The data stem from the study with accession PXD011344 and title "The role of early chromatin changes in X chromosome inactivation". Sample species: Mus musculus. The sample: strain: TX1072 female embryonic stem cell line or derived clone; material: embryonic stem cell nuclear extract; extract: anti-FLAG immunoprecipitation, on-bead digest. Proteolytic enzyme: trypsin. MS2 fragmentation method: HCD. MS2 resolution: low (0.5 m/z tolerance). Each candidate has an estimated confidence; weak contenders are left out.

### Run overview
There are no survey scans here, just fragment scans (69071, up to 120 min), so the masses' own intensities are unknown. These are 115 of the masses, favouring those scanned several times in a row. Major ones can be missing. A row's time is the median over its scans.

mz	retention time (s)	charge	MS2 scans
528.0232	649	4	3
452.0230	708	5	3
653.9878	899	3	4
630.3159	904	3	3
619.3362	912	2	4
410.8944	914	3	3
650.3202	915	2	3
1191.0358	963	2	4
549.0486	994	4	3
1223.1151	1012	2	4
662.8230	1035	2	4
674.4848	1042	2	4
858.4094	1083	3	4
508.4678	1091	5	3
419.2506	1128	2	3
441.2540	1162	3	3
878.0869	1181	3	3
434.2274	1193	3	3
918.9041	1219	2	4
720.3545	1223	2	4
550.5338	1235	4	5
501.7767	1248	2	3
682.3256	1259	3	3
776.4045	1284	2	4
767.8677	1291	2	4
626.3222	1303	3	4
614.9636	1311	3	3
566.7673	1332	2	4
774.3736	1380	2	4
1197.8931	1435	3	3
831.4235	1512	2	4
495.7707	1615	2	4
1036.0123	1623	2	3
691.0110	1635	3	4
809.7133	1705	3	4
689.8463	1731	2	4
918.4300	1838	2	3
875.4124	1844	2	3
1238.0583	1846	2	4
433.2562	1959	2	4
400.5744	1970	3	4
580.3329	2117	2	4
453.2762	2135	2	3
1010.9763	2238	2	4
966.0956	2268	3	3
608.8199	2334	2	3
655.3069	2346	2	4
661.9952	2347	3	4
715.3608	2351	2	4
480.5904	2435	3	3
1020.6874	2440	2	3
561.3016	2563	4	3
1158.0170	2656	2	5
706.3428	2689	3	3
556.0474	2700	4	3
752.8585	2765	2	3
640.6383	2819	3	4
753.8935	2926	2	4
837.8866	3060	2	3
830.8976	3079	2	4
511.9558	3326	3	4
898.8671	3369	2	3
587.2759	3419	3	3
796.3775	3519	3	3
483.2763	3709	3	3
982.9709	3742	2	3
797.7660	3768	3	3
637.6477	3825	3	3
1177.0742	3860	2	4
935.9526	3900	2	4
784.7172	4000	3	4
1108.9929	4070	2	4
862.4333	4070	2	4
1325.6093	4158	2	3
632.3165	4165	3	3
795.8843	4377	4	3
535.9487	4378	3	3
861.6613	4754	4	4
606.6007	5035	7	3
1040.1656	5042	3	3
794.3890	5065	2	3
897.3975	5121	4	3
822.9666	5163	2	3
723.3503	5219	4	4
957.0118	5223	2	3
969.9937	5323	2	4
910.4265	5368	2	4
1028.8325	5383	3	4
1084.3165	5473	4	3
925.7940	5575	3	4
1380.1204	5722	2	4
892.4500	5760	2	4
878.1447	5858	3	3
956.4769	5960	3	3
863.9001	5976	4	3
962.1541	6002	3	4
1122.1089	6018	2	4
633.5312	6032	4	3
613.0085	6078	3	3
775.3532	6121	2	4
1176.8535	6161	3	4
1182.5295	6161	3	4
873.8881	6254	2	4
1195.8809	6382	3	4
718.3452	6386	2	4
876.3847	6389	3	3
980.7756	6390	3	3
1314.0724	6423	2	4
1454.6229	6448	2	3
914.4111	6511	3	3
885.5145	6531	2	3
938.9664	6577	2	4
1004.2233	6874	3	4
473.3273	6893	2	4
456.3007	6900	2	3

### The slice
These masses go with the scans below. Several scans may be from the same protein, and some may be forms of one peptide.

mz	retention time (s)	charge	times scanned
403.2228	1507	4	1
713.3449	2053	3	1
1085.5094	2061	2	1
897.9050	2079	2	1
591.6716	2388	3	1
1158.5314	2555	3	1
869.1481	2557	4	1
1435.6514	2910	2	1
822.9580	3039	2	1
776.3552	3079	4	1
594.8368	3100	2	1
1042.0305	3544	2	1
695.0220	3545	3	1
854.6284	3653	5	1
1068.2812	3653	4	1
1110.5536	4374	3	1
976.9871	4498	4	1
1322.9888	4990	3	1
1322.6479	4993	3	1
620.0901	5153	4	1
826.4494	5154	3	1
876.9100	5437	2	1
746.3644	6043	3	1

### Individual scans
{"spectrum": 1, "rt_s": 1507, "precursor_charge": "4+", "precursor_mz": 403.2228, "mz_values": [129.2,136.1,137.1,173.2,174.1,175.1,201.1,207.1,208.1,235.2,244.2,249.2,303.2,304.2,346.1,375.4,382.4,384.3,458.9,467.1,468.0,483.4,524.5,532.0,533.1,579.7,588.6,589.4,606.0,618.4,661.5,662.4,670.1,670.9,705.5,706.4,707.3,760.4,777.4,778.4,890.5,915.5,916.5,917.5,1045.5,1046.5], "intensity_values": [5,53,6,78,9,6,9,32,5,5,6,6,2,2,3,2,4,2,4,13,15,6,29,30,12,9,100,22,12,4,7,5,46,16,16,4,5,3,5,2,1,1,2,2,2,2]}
Proposed sequence: SLAYIERDVYRPK
Match probability: 99%
Source protein: MORC family CW-type zinc finger protein 3 (Morc3, F7BJB9)
Fragment matches: y_9²⁺ (588.6) | a_2 (173.2) | imm Y (136.1) | y_10²⁺ (670.1) | y_8²⁺ (532.0) | b_9²⁺ (524.5) | y_11²⁺ (705.5) | y_7²⁺ (467.1) | b_10²⁺ (606.0) | y_9-H2O²⁺ or y_9-NH3²⁺ (579.7) | b_2 (201.1) | y_6 (777.4) | y_1-H2O (129.2) | y_3-H2O (382.4) | y_6-NH3 (760.4) | y_8-NH3 (1045.5) | y_7-NH3 (916.5) | y_6 iso1 (778.4) | y_8-NH3 iso1 (1046.5) | y_7-NH3 iso1 (917.5)

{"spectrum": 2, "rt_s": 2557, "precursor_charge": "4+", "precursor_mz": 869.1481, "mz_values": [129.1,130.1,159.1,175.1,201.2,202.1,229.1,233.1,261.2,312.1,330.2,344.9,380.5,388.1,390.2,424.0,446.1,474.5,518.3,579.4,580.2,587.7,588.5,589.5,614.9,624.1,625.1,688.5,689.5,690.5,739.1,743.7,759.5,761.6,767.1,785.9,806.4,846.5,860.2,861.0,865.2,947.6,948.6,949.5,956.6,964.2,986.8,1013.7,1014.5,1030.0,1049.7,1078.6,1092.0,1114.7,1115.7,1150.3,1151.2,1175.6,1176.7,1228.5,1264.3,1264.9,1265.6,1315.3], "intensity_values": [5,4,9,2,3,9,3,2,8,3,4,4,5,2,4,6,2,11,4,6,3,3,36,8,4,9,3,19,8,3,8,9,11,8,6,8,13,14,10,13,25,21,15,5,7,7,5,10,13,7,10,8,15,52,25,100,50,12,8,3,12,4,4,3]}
Proposed sequence: SNWEDDEQDRQRVPGNWDAPMTSAGLKEGGK
Match probability: 99%
Source protein: DnaJ homolog subfamily B member 6 (Dnajb6, O54946)
Fragment matches: b_19²⁺ (1150.3) | b_18²⁺ (1114.7) | y_12²⁺ (588.5) | y_10 (947.6) | y_7 (688.5) | y_10 iso1 (948.6) | y_9 (846.5) | b_21²⁺ (1264.3) | y_12 (1175.6) | y_8 (759.5) | y_10²⁺ (474.5) | y_17²⁺ (860.2) | imm W (159.1) | y_13²⁺ (624.1) | b_18³⁺ (743.7) | b_2 (202.1) | y_11 (1078.6) | y_7 iso1 (689.5) | y_3 (261.2) | y_12 iso1 (1176.7) | b_16²⁺ (964.2) | y_9²⁺ (424.0) | y_1-H2O (129.1) | y_8²⁺ (380.5) | y_5 (518.3) | y_7²⁺ (344.9) | y_4 (390.2) | b_3 (388.1)

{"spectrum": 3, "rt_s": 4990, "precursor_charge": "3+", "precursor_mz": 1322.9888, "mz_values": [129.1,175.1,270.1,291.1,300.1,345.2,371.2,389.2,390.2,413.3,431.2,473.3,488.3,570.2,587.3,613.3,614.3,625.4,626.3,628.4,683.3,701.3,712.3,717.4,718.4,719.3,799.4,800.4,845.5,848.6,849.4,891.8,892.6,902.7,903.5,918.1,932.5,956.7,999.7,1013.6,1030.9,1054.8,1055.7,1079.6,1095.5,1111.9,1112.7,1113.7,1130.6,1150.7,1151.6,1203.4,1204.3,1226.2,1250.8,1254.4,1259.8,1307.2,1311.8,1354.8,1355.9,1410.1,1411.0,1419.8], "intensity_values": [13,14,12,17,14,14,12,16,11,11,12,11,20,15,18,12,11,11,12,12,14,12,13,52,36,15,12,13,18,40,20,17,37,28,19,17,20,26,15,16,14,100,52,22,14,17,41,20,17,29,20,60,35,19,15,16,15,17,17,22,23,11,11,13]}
Proposed sequence: SSIGQNMVTIVQSNGNLDPVESPEGYVAFSKPTEVSGK at M+1
Match probability: 75%
Other possibilities: SSIGQNMVTIVQSN[+0.9840]GNLDPVESPEGYVAFSKPTEVSGK (10%)
Source protein: Transferrin receptor protein 1 (Tfrc, Q62351)
Fragment matches, assuming the first: y_20²⁺ (1054.8) | y_7 (717.4) | y_16²⁺ (848.6) | y_11 (1150.7) | y_18²⁺ (956.7) | y_10 (1079.6) | y_26²⁺ (1354.8) | y_11 iso1 (1151.6) | y_9 (932.5) | y_8 (845.5) | b_6 (587.3) | y_3 (291.1) | b_11 (1130.6) | y_24²⁺ (1254.4) | b_10-H2O (1013.6) | b_4 (345.2) | b_2 (175.1) | b_8-NH3 (800.4) | y_1-H2O (129.1) | b_8-H2O (799.4) | b_3-H2O (270.1) | b_7-NH3 (701.3) | b_5 (473.3) | y_12²⁺ (625.4)

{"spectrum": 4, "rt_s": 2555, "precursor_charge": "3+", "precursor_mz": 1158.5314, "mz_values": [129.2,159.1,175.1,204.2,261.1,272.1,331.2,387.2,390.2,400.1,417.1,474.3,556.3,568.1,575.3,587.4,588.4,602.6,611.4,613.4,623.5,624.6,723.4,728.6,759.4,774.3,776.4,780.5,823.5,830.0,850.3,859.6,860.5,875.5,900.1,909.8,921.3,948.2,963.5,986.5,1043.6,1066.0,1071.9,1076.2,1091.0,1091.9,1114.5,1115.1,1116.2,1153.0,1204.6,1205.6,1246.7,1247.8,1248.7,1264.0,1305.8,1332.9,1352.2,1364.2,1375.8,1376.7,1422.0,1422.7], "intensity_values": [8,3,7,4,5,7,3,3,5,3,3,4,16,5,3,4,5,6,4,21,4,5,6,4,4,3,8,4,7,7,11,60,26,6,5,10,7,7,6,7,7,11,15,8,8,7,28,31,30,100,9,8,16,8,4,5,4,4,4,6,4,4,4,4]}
The same neutral mass as scan 2, at another charge and at about the same time. Recurring here: that scan's b_18²⁺, b_21²⁺, y_3, y_4, y_8, y_10²⁺ and y_12²⁺.
Proposed sequence: SNWEDDEQDRQRVPGNWDAPMTSAGLKEGGK
Match probability: 90%
Source protein: DnaJ homolog subfamily B member 6 (Dnajb6, O54946)
Fragment matches: y_17²⁺ (859.6) | b_18²⁺ (1114.5) | y_6-H2O (613.4) | y_13 (1246.7) | b_28³⁺ (1071.9) | b_28-H2O³⁺ (1066.0) | y_25³⁺ (909.8) | y_1-H2O (129.2) | b_29³⁺ or y_21-H2O²⁺ (1091.0) | y_13 iso1 (1247.8) | b_13²⁺ (830.0) | y_25²⁺ (1364.2) | y_4 (390.2) | y_12²⁺ (588.4) | b_21²⁺ (1264.0) | y_3 (261.1) | y_8 (759.4) | y_2 (204.2) | y_10²⁺ (474.3) | y_15²⁺ (774.3) | imm W (159.1)

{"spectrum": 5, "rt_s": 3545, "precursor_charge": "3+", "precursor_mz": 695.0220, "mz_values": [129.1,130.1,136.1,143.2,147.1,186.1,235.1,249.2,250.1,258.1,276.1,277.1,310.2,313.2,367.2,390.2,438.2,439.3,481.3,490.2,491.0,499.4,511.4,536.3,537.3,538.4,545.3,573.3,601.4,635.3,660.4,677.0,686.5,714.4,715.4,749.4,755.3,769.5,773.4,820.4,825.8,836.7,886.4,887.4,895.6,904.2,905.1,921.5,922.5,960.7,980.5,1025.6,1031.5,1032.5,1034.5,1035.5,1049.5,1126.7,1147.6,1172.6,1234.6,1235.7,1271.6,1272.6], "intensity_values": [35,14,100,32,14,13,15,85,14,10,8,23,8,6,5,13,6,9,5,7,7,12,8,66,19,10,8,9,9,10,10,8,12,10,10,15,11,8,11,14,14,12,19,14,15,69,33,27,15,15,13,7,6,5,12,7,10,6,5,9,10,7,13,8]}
Proposed sequence: YLSFNSHSLITANVPYEK
Match probability: 99%
Source protein: F-box/WD repeat-containing protein 8 (Fbxw8, Q8BIA4)
Fragment matches: imm Y (136.1) | a_2 (249.2) | y_16²⁺ (904.2) | y_4 (536.3) | y_1-H2O (129.1) | y_8 (921.5) | b_2 (277.1) | y_4 iso1 (537.3) | y_6 (749.4) | y_17²⁺ (960.7) | b_16-H2O²⁺ or y_16-NH3²⁺ (895.6) | y_8 iso1 (922.5) | y_1 (147.1) | y_7 (820.4) | y_9 (1034.5) | y_12²⁺ (686.5) | b_9 (1049.5) | y_11 (1234.6) | y_5 (635.3) | y_2-H2O (258.1) | y_3 (439.3) | b_4 (511.4) | y_2 (276.1) | y_9 iso1 (1035.5) | y_11 iso1 (1235.7) | b_9-H2O (1031.5) | b_5²⁺ (313.2) | y_10 (1147.6)

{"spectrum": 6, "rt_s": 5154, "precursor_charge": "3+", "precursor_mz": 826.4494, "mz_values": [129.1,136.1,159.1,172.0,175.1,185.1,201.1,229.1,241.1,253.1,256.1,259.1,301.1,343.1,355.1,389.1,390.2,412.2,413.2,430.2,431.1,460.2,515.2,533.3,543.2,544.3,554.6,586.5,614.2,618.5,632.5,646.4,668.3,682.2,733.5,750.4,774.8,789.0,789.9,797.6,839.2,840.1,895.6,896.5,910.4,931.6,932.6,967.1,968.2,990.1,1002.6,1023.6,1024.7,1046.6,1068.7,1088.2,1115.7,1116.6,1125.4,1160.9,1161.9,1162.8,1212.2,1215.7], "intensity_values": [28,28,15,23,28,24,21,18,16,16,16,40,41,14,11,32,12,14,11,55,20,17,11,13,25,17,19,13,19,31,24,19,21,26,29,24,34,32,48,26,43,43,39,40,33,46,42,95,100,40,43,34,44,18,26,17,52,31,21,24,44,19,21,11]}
Proposed sequence: LDNSLDILKNHVLNELIQTER
Match probability: 99%
Source protein: Mcf.2 transforming sequence (Mcf2, Q8BLE2)
Fragment matches: y_16²⁺ (968.2) | b_4 (430.2) | y_9 (1115.7) | y_17²⁺ (1024.7) | y_8 (1002.6) | y_15²⁺ (910.4) | y_20³⁺ (789.0) | y_9 iso1 (1116.6) | y_12²⁺ (733.5) | y_1 (175.1) | b_12²⁺ (682.2) | y_13²⁺ (797.6) | b_5 (543.2) | b_11²⁺ (632.5) | y_19²⁺ (1125.4) | a_2 (201.1) | b_4 iso1 (431.1) | y_5 (646.4) | b_2 (229.1) | b_3 (343.1) | b_4-H2O (412.2) | y_4 (533.3) | y_4-H2O or a_5 (515.2)

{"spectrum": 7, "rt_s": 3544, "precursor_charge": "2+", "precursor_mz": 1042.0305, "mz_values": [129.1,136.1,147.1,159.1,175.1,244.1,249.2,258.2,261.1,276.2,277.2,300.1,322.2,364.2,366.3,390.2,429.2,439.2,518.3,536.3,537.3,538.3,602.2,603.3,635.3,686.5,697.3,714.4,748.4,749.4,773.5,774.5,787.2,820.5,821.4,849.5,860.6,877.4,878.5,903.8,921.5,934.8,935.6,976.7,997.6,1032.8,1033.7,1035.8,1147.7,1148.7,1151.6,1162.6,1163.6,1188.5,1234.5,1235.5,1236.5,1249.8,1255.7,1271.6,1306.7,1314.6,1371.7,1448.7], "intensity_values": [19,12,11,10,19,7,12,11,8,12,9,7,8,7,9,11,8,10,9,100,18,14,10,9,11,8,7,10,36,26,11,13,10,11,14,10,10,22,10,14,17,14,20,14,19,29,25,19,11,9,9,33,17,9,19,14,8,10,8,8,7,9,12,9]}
The same neutral mass as scan 5, in a different charge state and at about the same time. The peaks in common include that scan's y_3, y_4, y_5, y_6, y_7, y_8, y_10 and y_12²⁺.
Proposed sequence: YLSFNSHSLITANVPYEK
Match probability: 99%
Source protein: F-box/WD repeat-containing protein 8 (Fbxw8, Q8BIA4)
Fragment matches: y_4 (536.3) | b_10 (1162.6) | y_6 (749.4) | y_1-H2O (129.1) | y_4 iso1 (537.3) | y_8 (921.5) | b_10 iso1 (1163.6) | a_7 (821.4) | b_14²⁺ (774.5) | y_2 (276.2) | a_2 (249.2) | y_12 (1371.7) | y_1 (147.1) | y_5 (635.3) | y_10 (1147.7) | y_2-H2O (258.2) | y_7 (820.5) | b_7 (849.5) | y_3 (439.2) | y_15²⁺ (860.6) | b_13 (1448.7) | y_10 iso1 (1148.7) | b_2 (277.2) | y_12²⁺ (686.5) | b_3 (364.2) | a_12 (1306.7)

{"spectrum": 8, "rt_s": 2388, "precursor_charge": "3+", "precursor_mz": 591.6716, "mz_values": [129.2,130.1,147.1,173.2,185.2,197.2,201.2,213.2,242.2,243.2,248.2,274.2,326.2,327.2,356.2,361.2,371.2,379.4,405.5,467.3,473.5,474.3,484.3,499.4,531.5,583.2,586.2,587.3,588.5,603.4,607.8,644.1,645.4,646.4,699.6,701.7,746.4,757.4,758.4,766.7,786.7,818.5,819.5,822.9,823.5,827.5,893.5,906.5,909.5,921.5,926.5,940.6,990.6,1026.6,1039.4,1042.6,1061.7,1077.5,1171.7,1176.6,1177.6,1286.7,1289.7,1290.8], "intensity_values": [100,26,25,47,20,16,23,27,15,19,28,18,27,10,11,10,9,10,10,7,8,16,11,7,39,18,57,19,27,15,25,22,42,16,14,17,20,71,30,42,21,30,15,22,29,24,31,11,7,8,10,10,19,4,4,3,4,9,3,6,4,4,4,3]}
Proposed sequence: KLEILDDKSQELLTK
Match probability: 99%
Source protein: Mcf.2 transforming sequence (Mcf2, Q8BLE2)
Fragment matches: y_1-H2O (129.2) | y_13-H2O²⁺ (757.4) | y_13²⁺ (766.7) | y_11²⁺ (645.4) | y_9²⁺ (531.5) | y_7 (818.5) | y_2 (248.2) | y_1 (147.1) | b_7 (827.5) | y_14²⁺ (822.9) | y_12²⁺ (701.7) | y_4 (474.3) | b_2 (242.2) | y_5 (603.4) | y_7 iso1 (819.5) | b_4 (484.3) | b_7-H2O²⁺ (405.5) | y_3 (361.2) | b_3 (371.2) | b_4-NH3 (467.3) | y_10 (1176.6) | y_9 (1061.7) | y_10 iso1 (1177.6) | y_11 (1289.7) | b_9 (1042.6) | y_11 iso1 (1290.8)

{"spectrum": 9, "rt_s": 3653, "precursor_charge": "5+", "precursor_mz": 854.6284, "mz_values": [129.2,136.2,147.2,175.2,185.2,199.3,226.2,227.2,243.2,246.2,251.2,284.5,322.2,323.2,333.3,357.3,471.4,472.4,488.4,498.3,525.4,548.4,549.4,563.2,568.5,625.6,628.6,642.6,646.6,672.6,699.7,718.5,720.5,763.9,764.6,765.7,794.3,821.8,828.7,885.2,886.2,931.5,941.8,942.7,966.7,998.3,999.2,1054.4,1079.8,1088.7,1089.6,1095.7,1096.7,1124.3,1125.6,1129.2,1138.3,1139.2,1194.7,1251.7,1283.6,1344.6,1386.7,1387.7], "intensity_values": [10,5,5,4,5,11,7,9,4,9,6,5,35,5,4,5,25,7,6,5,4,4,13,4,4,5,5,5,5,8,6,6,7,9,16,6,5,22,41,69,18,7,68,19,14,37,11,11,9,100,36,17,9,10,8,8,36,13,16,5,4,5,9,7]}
Proposed sequence: RLSNPPVENSSYKNDDDEDVIILEENSTPKPAVDLEVK
Match probability: 99%
Source protein: MORC family CW-type zinc finger protein 3 (Morc3, F7BJB9)
Fragment matches: b_19²⁺ (1088.7) | y_16²⁺ (885.2) | y_17²⁺ (941.8) | y_15²⁺ or b_22-H2O³⁺ (828.7) | y_18²⁺ or y_9 (998.3) | b_20²⁺ (1138.3) | b_4 or y_4-NH3 (471.4) | y_10 (1095.7) | b_21²⁺ (1194.7) | b_7 (764.6) | b_17²⁺ (966.7) | a_1 or y_1-H2O (129.2) | y_2 (246.2) | y_10 iso1 (1096.7) | y_14²⁺ (763.9) | b_20-H2O²⁺ (1129.2) | y_4 (488.4) | b_7 iso1 (765.7) | y_13²⁺ (699.7) | y_1 (147.2) | imm Y (136.2) | b_12 (1344.6) | y_12²⁺ (642.6) | b_6²⁺ (333.3) | y_12 (1283.6) | b_5 (568.5)

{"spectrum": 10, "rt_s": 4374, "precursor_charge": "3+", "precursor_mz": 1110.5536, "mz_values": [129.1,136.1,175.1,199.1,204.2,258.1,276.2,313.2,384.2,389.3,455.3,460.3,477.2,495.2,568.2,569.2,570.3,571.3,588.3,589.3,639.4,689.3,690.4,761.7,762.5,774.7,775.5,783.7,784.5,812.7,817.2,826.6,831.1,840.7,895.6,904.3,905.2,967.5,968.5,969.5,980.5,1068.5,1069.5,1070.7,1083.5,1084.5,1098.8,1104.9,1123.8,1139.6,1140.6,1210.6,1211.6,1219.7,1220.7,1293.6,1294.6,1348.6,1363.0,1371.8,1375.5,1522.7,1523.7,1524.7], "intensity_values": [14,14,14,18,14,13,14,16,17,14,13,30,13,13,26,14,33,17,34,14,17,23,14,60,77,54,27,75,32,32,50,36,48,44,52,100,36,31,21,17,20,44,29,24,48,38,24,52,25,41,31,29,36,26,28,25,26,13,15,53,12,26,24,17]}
Proposed sequence: TPSSSQPERLPIGNTIQPSQAATFMNDAIEK at M+1
Match probability: 25%
Other possibilities: TPSSSQPERLPIGNTIQPSQ[+0.9840]AATFMNDAIEK (20%); TPSSSQPERLPIGNTIQ[+0.9840]PSQAATFMNDAIEK (15%); TPSSSQPERLPIGN[+0.9840]TIQPSQAATFMNDAIEK (15%)
Source protein: U4/U6 small nuclear ribonucleoprotein Prp3 (Prpf3, Q922U1), if the peptide is right
Fragment matches, assuming the first: b_17²⁺ (904.3) | b_15²⁺ (783.7) | b_10 (1083.5) | b_16-H2O²⁺ (831.1) | y_9 (1068.5) | y_10 (1139.6) | b_10 iso1 (1084.5) | b_6 (588.3) | b_6-H2O or y_10²⁺ (570.3) | y_10 iso1 (1140.6) | y_8 (967.5) | y_4 or b_5 (460.3) | y_9 iso1 (1069.5) | y_11 (1210.6) | y_14 (1522.7) | y_21²⁺ (1123.8) | b_12 (1293.6) | y_14 iso1 (1523.7) | y_6 (689.3) | y_8 iso1 (968.5) | b_2 (199.1) | b_6 iso1 (589.3) | y_2 (276.2) | y_1-H2O (129.1) | y_3 (389.3) | a_3 or y_2-H2O (258.1)

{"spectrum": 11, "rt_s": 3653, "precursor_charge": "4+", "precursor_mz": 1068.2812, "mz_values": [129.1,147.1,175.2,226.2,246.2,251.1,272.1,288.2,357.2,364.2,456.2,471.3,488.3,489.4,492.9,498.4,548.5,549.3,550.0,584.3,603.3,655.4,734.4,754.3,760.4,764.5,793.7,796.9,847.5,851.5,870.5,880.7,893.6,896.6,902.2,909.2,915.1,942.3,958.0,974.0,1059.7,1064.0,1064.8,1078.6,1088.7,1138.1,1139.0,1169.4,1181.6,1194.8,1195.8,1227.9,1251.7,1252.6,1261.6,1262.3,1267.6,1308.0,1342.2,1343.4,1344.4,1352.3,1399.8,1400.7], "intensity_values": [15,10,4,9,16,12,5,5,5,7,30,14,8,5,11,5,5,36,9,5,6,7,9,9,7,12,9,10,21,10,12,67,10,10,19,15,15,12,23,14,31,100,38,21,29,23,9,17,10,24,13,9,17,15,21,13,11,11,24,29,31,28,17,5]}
Proposed sequence: RLSNPPVENSSYKNDDDEDVIILEENSTPKPAVDLEVK at M+1
Match probability: 65%
Other possibilities: RLSNPPVENSSYKN[+0.9840]DDDEDVIILEENSTPKPAVDLEVK (10%); RLSNPPVENSSYKNDDDEDVIILEEN[+0.9840]STPKPAVDLEVK (10%)
Source protein: MORC family CW-type zinc finger protein 3 (Morc3, F7BJB9)
Fragment matches, assuming the first: b_12 (1344.4) | b_19²⁺ (1088.7) | y_24²⁺ or b_36³⁺ (1342.2) | b_21²⁺ (1194.8) | b_20²⁺ (1138.1) | y_10-NH3 (1078.6) | y_31³⁺ or y_21²⁺ (1169.4) | y_2 (246.2) | a_1 or y_1-H2O (129.1) | b_4 (471.3) | y_8 (870.5) | b_7 (764.5) | b_23²⁺ (1308.0) | y_1 (147.1) | b_15²⁺ (851.5) | b_21³⁺ (796.9) | b_8 (893.6) | b_11 (1181.6) | y_4 (488.3) | y_5 (603.3)

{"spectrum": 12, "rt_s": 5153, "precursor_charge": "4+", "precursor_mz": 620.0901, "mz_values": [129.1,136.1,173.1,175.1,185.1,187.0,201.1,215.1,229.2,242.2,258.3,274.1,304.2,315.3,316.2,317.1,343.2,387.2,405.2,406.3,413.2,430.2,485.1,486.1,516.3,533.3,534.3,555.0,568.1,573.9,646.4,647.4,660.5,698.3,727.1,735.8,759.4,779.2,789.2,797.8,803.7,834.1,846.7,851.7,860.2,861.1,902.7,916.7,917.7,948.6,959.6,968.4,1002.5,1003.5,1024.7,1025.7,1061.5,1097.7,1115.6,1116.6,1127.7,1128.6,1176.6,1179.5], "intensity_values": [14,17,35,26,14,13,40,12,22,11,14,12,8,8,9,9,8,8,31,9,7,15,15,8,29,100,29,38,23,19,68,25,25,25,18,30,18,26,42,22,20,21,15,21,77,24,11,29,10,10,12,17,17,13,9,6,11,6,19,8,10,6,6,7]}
The same neutral mass as scan 6, at another charge and at about the same time. Recurring here: that scan's y_4, y_5, y_8, y_9, y_13²⁺, y_16²⁺, y_17²⁺ and y_20³⁺.
Proposed sequence: LDNSLDILKNHVLNELIQTER
Match probability: 99%
Source protein: Mcf.2 transforming sequence (Mcf2, Q8BLE2)
Fragment matches: y_4 (533.3) | b_15²⁺ (860.2) | y_5 (646.4) | y_20³⁺ (789.2) | a_2 (201.1) | b_10-H2O²⁺ (555.0) | y_3 (405.2) | b_16²⁺ (916.7) | y_4-NH3 (516.3) | y_4 iso1 (534.3) | y_1 (175.1) | y_5 iso1 (647.4) | y_13²⁺ (797.8) | b_2 (229.2) | y_9 (1115.6) | y_6 (759.4) | y_16²⁺ (968.4) | y_8 (1002.5) | b_4 (430.2) | y_8 iso1 (1003.5) | y_3 iso1 (406.3) | y_17²⁺ (1024.7) | y_3-H2O (387.2) | y_2 (304.2) | a_3 (315.3) | b_3 (343.2) | y_9 iso1 (1116.6) | b_4-NH3 (413.2) | y_9-H2O (1097.7)

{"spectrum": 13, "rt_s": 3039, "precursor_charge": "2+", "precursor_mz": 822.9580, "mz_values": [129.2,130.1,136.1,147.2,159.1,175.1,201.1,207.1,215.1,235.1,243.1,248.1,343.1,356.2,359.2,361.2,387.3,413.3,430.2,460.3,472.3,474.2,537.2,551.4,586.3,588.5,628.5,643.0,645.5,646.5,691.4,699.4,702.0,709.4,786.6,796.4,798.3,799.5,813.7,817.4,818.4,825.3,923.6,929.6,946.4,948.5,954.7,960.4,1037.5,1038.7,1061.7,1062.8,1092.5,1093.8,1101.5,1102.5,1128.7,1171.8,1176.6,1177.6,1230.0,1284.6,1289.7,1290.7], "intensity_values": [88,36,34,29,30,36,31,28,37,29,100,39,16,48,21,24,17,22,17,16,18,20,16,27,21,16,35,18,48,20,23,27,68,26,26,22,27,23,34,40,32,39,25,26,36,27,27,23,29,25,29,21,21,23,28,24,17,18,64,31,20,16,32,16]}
Relative to scan 8, this peptide measures about 128.09 Da lighter. The peaks in common include scan 8's y_3, y_4, y_7, y_9, y_10, y_11, y_11²⁺ and y_12²⁺. Shifted by that mass: scan 8's b_3 to 243.1 (b_2 here), b_4 to 356.2 (b_3 here), b_7 to 699.4 (b_6 here).
Proposed sequence: LEILDDKSQELLTK
Match probability: 99%
Source protein: Mcf.2 transforming sequence (Mcf2, Q8BLE2)
Fragment matches: b_2 (243.1) | y_1-H2O (129.2) | y_12²⁺ (702.0) | y_10 (1176.6) | b_3 (356.2) | y_11²⁺ (645.5) | y_2 (248.1) | a_2 (215.1) | y_8 (946.4) | p-H2O²⁺ (813.7) | y_11 (1289.7) | y_7 (818.4) | y_10 iso1 (1177.6) | y_9 (1061.7) | y_1 (147.2) | b_6 (699.4) | y_3 (361.2) | b_10²⁺ or y_5-NH3 (586.3) | y_9 iso1 (1062.8) | y_4 (474.2) | b_11²⁺ (643.0) | b_11 (1284.6) | y_11 iso1 (1290.7)

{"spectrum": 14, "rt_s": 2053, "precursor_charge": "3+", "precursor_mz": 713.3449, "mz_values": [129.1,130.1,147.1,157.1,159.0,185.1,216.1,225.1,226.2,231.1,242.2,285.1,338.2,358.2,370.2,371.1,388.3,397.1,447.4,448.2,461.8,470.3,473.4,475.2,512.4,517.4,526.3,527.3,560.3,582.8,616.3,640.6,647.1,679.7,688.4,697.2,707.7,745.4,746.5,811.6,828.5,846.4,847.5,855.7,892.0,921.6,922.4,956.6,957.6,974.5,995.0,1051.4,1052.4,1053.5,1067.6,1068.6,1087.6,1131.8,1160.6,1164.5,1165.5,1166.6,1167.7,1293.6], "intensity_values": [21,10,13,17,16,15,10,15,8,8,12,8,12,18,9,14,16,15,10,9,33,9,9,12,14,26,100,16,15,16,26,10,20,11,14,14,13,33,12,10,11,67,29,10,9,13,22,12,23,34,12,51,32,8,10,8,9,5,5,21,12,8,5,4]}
Proposed sequence: SHIHSQCEELQTEVEQLK
Match probability: 99%
Source protein: MORC family CW-type zinc finger protein 3 (Morc3, F7BJB9)
Fragment matches: b_9²⁺ (526.3) | y_7 (846.4) | b_9 (1051.4) | y_8 (974.5) | y_6 (745.4) | b_8²⁺ (461.8) | b_9 iso1 (1052.4) | y_7 iso1 (847.5) | y_5 (616.3) | y_4 or b_9-H2O²⁺ (517.4) | y_16²⁺ (957.6) | b_8 (922.4) | b_10 (1164.5) | y_1-H2O (129.1) | b_11²⁺ (647.1) | b_10²⁺ (582.8) | y_3 (388.3) | b_2 (225.1) | b_7²⁺ (397.1) | b_12-H2O²⁺ (688.4) | b_12²⁺ (697.2) | y_1 (147.1) | p-H2O³⁺ (707.7) | b_10 iso1 (1165.5) | y_2-H2O (242.2) | y_6 iso1 (746.5) | b_4 (475.2) | b_3 (338.2) | y_7-H2O (828.5) | b_14²⁺ (811.6) | y_15-H2O²⁺ (892.0) | y_9 (1087.6) | y_3-H2O (370.2)

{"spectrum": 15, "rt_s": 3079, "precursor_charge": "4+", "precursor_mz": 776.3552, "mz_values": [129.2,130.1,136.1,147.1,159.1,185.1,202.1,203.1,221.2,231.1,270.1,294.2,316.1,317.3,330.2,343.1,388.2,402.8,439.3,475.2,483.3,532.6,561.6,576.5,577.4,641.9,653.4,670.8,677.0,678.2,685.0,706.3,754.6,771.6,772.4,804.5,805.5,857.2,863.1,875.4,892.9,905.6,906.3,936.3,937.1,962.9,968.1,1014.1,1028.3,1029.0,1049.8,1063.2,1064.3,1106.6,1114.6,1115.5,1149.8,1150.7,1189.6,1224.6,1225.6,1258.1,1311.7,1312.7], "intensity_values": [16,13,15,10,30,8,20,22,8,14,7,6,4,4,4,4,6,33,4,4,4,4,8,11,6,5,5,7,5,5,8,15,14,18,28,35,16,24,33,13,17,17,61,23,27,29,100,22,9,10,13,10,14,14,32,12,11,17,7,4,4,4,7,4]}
Compared with scan 2, the neutral mass is about 371.17 Da lighter. Shared peaks include that scan's b_2 and b_19²⁺. Shifted by that mass, divided by the ion's charge: that scan's y_5 to 147.1 (y_1 here), y_9 to 475.2 (y_5 here), y_10 to 576.5 (y_6 here), y_12 to 804.5 (y_8 here), y_12²⁺ to 402.8 (y_8²⁺ here).
Proposed sequence: SNWEDDEQDRQRVPGNWDAPMTSAGLK
Match probability: 99%
Source protein: DnaJ homolog subfamily B member 6 (Dnajb6, O54946)
Fragment matches: y_25³⁺ (968.1) | y_8 (804.5) | y_23³⁺ (863.1) | y_8²⁺ (402.8) | imm W (159.1) | y_15²⁺ (772.4) | b_2 (202.1) | y_1-H2O (129.2) | y_8 iso1 (805.5) | y_9 (875.4) | y_6 (576.5) | b_19²⁺ (1149.8) | y_1 (147.1) | b_2-NH3 (185.1) | b_20-H2O²⁺ (1189.6) | y_6 iso1 (577.4) | y_5 (475.2)

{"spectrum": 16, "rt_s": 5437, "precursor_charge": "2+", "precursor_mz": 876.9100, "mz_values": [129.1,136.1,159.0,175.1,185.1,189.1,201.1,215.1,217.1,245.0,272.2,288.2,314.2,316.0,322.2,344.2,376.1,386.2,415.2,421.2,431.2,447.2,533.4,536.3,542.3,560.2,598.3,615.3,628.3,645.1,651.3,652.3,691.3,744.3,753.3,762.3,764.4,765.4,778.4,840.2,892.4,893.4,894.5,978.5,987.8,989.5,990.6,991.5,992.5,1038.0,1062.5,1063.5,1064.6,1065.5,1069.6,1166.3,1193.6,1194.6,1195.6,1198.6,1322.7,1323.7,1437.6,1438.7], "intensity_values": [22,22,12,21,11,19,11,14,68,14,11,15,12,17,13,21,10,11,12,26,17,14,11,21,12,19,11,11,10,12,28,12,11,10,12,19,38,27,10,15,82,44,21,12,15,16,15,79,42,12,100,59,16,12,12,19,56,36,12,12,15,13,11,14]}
Proposed sequence: SEVDEMAVQLDDVFR
Match probability: 99%
Source protein: MORC family CW-type zinc finger protein 3 (Morc3, F7BJB9)
Fragment matches: y_9 (1062.5) | y_7 (892.4) | y_8 (991.5) | b_2 (217.1) | y_9 iso1 (1063.5) | y_10 (1193.6) | y_7 iso1 (893.4) | y_8 iso1 (992.5) | y_6 (764.4) | y_10 iso1 (1194.6) | y_5 (651.3) | y_3 (421.2) | y_1 (175.1) | y_4 (536.3) | a_2 (189.1) | b_7 (762.3) | b_5 (560.2) | b_4 (431.2) | b_3 (316.0) | b_9 (989.5) | y_11 (1322.7) | a_3 (288.2) | y_2 (322.2) | y_11 iso1 (1323.7) | b_5-H2O (542.3) | y_5 iso1 (652.3) | b_6 (691.3) | y_12 (1437.6) | b_7-H2O (744.3)

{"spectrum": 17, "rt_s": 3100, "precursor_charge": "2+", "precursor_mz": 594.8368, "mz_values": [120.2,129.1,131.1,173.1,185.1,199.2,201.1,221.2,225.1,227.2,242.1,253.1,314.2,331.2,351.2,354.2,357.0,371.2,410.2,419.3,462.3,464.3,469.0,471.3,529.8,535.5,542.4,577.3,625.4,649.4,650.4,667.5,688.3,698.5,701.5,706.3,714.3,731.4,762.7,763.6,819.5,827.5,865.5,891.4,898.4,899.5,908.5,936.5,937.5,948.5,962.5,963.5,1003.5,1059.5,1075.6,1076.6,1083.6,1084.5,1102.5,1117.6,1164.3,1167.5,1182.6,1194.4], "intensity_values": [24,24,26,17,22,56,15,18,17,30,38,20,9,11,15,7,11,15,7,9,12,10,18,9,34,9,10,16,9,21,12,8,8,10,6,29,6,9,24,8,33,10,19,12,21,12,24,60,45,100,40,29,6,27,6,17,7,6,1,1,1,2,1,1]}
Proposed sequence: LLAELNAIM[+15.9949]GK
Match probability: 99%
Source protein: MORC family CW-type zinc finger protein 3 (Morc3, F7BJB9)
Fragment matches: a_2 (199.2) | y_9 (962.5) | b_2 (227.2) | y_9 iso1 (963.5) | y_1-H2O (129.1) | y_6 (649.4) | y_3 (351.2) | y_8 (891.4) | y_4 (464.3) | y_5 (535.5) | b_4-NH3 (410.2) | y_10 (1075.6)

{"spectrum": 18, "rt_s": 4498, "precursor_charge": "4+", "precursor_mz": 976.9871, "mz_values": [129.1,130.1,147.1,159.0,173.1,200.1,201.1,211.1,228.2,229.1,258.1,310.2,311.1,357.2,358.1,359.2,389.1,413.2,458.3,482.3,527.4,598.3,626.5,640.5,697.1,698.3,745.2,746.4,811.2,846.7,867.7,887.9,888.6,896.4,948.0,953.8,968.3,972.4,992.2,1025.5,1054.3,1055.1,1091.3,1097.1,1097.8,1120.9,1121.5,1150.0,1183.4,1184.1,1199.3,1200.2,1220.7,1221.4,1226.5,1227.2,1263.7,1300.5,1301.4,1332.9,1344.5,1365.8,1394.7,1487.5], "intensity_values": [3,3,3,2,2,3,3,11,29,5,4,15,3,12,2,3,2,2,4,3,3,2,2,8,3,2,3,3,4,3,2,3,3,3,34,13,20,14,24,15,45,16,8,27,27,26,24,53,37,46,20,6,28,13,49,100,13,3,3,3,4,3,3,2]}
Proposed sequence: VQETSAESVDATSHQLQELRSELLVVTQERDDYK at M+1
Match probability: 85%
Source protein: MORC family CW-type zinc finger protein 3 (Morc3, F7BJB9)
Fragment matches: y_30³⁺ (1150.0) | y_32³⁺ (1226.5) | y_27³⁺ (1054.3) | y_31³⁺ (1183.4) | b_2 (228.2) | y_29³⁺ (1120.9) | y_25³⁺ (992.2) | b_32³⁺ (1199.3) | y_2 (310.2) | p-H2O⁴⁺ (972.4) | y_24³⁺ (953.8) | b_3 (357.2) | b_2-NH3 (211.1) | b_4 (458.3) | y_1 (147.1) | b_7 (745.2) | y_11 (1365.8) | a_2 (200.1) | y_1-H2O (129.1) | b_3 iso1 (358.1) | y_25²⁺ (1487.5) | b_6-H2O (598.3)

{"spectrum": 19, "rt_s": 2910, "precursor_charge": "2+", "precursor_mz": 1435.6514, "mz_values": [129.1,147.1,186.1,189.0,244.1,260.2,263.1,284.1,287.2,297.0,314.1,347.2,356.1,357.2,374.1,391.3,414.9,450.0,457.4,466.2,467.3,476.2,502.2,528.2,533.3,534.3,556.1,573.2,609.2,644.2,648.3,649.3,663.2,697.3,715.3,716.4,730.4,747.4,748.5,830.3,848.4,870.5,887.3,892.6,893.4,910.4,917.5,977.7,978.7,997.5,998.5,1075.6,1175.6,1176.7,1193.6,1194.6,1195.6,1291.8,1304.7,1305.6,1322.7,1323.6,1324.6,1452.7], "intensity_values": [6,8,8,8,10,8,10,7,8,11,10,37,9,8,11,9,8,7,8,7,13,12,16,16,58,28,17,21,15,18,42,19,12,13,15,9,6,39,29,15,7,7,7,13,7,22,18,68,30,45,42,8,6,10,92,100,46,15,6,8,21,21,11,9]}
Proposed sequence: STGQQAAADGSTASNAEEPVSYVDGESLK at M+1
Match probability: 80%
Other possibilities: STGQQAAADGSTASN[+0.9840]AEEPVSYVDGESLK (5%)
Source protein: MORC family CW-type zinc finger protein 3 (Morc3, F7BJB9)
Fragment matches, assuming the first: y_11 (1193.6) | y_5 (533.3) | y_9 (997.5) | y_6 (648.3) | y_7 (747.4) | y_3 (347.2) | y_5 iso1 (534.3) | y_8 (910.4) | y_12 (1322.7) | y_12 iso1 (1323.6) | b_6 (573.2) | y_6 iso1 (649.3) | b_7 (644.2) | b_6-NH3 (556.1) | b_5 (502.2) | b_8 (715.3) | b_9 (830.3) | b_8-H2O (697.3) | y_4 (476.2) | b_4 (374.1) | b_8 iso1 (716.4) | b_4-H2O (356.1) | y_1 (147.1) | y_2 (260.2) | b_2 (189.0) | y_12-NH3 (1305.6) | b_12 (1075.6) | b_10 (887.3) | b_10-NH3 (870.5) | y_11-H2O (1175.6) | y_1-H2O (129.1) | y_12-H2O (1304.7) | y_7-NH3 (730.4)

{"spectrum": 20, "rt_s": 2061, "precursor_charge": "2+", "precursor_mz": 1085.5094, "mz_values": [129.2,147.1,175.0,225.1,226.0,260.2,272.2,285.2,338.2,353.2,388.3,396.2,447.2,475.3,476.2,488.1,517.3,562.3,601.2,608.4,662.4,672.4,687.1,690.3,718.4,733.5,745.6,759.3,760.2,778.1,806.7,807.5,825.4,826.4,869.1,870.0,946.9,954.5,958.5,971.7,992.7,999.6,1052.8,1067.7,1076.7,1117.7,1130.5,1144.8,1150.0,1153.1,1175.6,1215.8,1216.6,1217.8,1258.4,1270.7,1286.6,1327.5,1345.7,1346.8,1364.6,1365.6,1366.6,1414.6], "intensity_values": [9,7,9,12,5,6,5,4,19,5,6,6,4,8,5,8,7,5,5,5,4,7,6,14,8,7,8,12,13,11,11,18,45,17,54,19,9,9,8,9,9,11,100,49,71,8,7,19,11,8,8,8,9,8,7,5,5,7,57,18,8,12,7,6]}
Compared with scan 14, the neutral mass is about 31.99 Da heavier. Shared peaks include scan 14's b_2, b_3, b_4, y_1, y_3 and y_6. Shifted by that mass: scan 14's b_8 to 954.5.
Proposed sequence: SHIHSQC[+31.9898]EELQTEVEQLK
Match probability: 90%
Source protein: MORC family CW-type zinc finger protein 3 (Morc3, F7BJB9)
Fragment matches: p-H2O²⁺ (1076.7) | y_11 (1345.7) | b_7 (825.4) | b_3 (338.2) | y_11 iso1 (1346.8) | b_7-H2O (807.5) | b_7 iso1 (826.4) | b_6 (690.3) | b_2 (225.1) | b_13²⁺ (778.1) | y_10 (1216.6) | y_1-H2O (129.2) | b_8 (954.5) | y_10 iso1 (1217.8) | b_4 (475.3) | y_6 (745.6) | b_6-H2O (672.4) | y_4 (517.3) | y_1 (147.1) | y_2 (260.2) | y_3 (388.3) | b_5 (562.3) | a_6 (662.4) | a_4 (447.2)

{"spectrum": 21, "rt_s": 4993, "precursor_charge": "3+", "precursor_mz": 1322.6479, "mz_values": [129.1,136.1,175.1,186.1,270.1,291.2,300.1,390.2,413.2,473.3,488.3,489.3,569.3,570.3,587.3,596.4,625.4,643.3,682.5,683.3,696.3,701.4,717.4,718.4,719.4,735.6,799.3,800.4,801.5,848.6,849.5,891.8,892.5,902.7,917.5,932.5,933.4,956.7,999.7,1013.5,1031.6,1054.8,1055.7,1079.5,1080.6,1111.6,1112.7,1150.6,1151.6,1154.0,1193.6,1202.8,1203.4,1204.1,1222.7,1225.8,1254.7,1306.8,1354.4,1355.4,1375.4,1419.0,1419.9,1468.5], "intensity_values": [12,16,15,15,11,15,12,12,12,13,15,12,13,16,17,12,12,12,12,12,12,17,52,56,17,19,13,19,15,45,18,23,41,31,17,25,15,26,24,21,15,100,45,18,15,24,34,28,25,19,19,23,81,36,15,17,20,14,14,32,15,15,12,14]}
Proposed sequence: SSIGQNMVTIVQSNGNLDPVESPEGYVAFSKPTEVSGK
Match probability: 99%
Source protein: Transferrin receptor protein 1 (Tfrc, Q62351)
Fragment matches: y_20²⁺ (1054.8) | b_7 (718.4) | y_7 (717.4) | y_16²⁺ (848.6) | y_11 (1150.6) | y_18²⁺ (956.7) | y_9 (932.5) | y_11 iso1 (1151.6) | b_10-H2O (1013.5) | b_8-NH3 or y_15²⁺ (800.4) | y_14²⁺ (735.6) | y_10 (1079.5) | b_7 iso1 (719.4) | b_6 (587.3) | y_23²⁺ (1225.8) | imm Y (136.1) | b_6-NH3 (570.3) | y_27²⁺ (1419.0) | b_10 (1031.6) | y_10 iso1 (1080.6) | y_9 iso1 (933.4) | y_3 (291.2) | b_2 (175.1) | y_2-H2O (186.1) | y_28²⁺ (1468.5) | b_8-H2O (799.3) | b_6-H2O (569.3) | b_5 (473.3) | y_4 (390.2) | y_12²⁺ (625.4) | y_1-H2O (129.1) | b_3-H2O (270.1)

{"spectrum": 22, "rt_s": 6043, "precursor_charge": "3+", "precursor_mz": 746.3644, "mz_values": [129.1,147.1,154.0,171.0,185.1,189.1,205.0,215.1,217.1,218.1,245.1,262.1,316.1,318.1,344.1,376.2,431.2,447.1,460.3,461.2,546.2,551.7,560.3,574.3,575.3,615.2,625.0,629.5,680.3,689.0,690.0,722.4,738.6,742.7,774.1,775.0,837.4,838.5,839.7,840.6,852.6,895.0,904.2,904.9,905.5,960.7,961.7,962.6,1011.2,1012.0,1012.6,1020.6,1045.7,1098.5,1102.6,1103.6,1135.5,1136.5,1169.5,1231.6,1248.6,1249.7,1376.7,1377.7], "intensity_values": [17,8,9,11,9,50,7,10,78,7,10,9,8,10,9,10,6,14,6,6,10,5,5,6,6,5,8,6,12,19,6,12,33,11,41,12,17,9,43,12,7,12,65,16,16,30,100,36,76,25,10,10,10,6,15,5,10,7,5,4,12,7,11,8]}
Relative to scan 16, the neutral mass is about 484.27 Da heavier. Shared peaks include that scan's b_2, b_3, b_4 and b_5. Shifted by that mass: scan 16's y_3 to 905.5 (y_7 here), y_4 to 1020.6 (y_8 here), y_5 to 1135.5 (y_9 here), y_6 to 1248.6 (y_10 here), y_7 to 1376.7 (y_11 here).
Proposed sequence: SEVDEMAVQLDDVFRQLDK
Match probability: 99%
Source protein: MORC family CW-type zinc finger protein 3 (Morc3, F7BJB9)
Fragment matches: y_16²⁺ (961.7) | b_2 (217.1) | y_17²⁺ (1011.2) | y_15²⁺ (904.2) | a_2 (189.1) | y_14²⁺ (839.7) | y_13²⁺ (774.1) | y_12²⁺ (738.6) | y_11²⁺ (689.0) | y_1-H2O (129.1) | y_7 (905.5) | b_10 (1102.6) | y_15-H2O²⁺ (895.0) | y_10 (1248.6) | y_11 (1376.7) | y_8 (1020.6) | y_2-NH3 (245.1) | y_9 (1135.5) | y_2 (262.1) | b_3 (316.1) | y_1 (147.1) | y_11 iso1 (1377.7) | y_10²⁺ (625.0) | y_10 iso1 (1249.7) | y_9 iso1 (1136.5) | b_4 (431.2) | b_10 iso1 (1103.6) | b_10²⁺ (551.7) | b_5 (560.3) | y_10-NH3 (1231.6)

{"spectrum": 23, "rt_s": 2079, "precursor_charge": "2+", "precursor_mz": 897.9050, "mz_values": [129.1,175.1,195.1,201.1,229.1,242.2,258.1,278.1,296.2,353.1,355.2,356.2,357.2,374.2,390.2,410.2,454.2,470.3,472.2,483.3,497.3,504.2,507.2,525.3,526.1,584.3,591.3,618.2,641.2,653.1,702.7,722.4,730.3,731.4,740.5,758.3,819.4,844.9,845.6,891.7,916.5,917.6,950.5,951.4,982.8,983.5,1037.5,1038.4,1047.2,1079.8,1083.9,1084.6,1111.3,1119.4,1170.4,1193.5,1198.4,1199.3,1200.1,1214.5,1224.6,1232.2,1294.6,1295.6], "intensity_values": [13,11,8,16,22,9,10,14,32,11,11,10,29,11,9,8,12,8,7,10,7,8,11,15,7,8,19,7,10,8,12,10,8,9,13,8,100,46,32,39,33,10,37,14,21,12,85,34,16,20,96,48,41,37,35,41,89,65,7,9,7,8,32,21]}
Proposed sequence: LDGSQTGVSMPMSGNGEK
Match probability: 99%
Source protein: Sal-like protein 4 (Sall4, Q8BX22)
Fragment matches: y_8 (819.4) | y_10 (1037.5) | y_12 (1193.5) | y_9 (950.5) | y_10 iso1 (1038.4) | y_13 (1294.6) | b_9 (845.6) | b_2 (229.1) | y_13 iso1 (1295.6) | y_6 (591.3) | a_2 (201.1) | y_9 iso1 (951.4) | y_1-H2O (129.1) | b_8-H2O (740.5) | b_4-H2O (355.2) | a_3 or y_2-H2O (258.1) | y_7 (722.4) | b_5-H2O (483.3) | a_8 (730.3) | b_6-H2O (584.3) | b_8 (758.3) | y_5 (504.2)

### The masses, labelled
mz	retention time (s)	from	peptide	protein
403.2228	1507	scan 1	SLAYIERDVYRPK	Morc3
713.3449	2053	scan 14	SHIHSQCEELQTEVEQLK	Morc3
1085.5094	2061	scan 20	SHIHSQC[+31.9898]EELQTEVEQLK	Morc3
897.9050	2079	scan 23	LDGSQTGVSMPMSGNGEK	Sall4
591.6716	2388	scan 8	KLEILDDKSQELLTK	Mcf2
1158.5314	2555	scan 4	SNWEDDEQDRQRVPGNWDAPMTSAGLKEGGK	Dnajb6
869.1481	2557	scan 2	SNWEDDEQDRQRVPGNWDAPMTSAGLKEGGK	Dnajb6
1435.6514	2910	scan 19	STGQQAAADGSTASNAEEPVSYVDGESLK at M+1 (uncertain)	Morc3
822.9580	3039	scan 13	LEILDDKSQELLTK	Mcf2
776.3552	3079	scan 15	SNWEDDEQDRQRVPGNWDAPMTSAGLK	Dnajb6
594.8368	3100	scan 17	LLAELNAIM[+15.9949]GK	Morc3
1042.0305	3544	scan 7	YLSFNSHSLITANVPYEK	Fbxw8
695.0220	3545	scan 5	YLSFNSHSLITANVPYEK	Fbxw8
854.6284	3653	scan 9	RLSNPPVENSSYKNDDDEDVIILEENSTPKPAVDLEVK	Morc3
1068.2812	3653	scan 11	RLSNPPVENSSYKNDDDEDVIILEENSTPKPAVDLEVK at M+1 (modification uncertain)	Morc3
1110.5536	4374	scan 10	TPSSSQPERLPIGNTIQPSQAATFMNDAIEK at M+1 (only a guess)	Prpf3, if the peptide is right
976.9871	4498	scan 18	VQETSAESVDATSHQLQELRSELLVVTQERDDYK at M+1	Morc3
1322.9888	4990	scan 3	SSIGQNMVTIVQSNGNLDPVESPEGYVAFSKPTEVSGK at M+1 (modification uncertain)	Tfrc
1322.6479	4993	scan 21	SSIGQNMVTIVQSNGNLDPVESPEGYVAFSKPTEVSGK	Tfrc
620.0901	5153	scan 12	LDNSLDILKNHVLNELIQTER	Mcf2
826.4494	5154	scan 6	LDNSLDILKNHVLNELIQTER	Mcf2
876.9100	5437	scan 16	SEVDEMAVQLDDVFR	Morc3
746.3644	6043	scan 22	SEVDEMAVQLDDVFRQLDK	Morc3

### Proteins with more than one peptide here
- Scans 1, 9, 11, 14, 16, 17, 18, 19, 20 and 22: 8 peptides of MORC family CW-type zinc finger protein 3 (Morc3, F7BJB9). These scans cover residues 181-191, 281-293, 561-598, 684-717, 810-828 and 848-894 of its 942 residues.
- Scans 2, 4 and 15: 2 peptides of DnaJ homolog subfamily B member 6 (Dnajb6, O54946). These scans cover residues 315-345 of its 365 residues.
- Scans 6, 8, 12 and 13: 3 peptides of Mcf.2 transforming sequence (Mcf2, Q8BLE2). These scans cover residues 363-377 and 590-610 of its 1031 residues.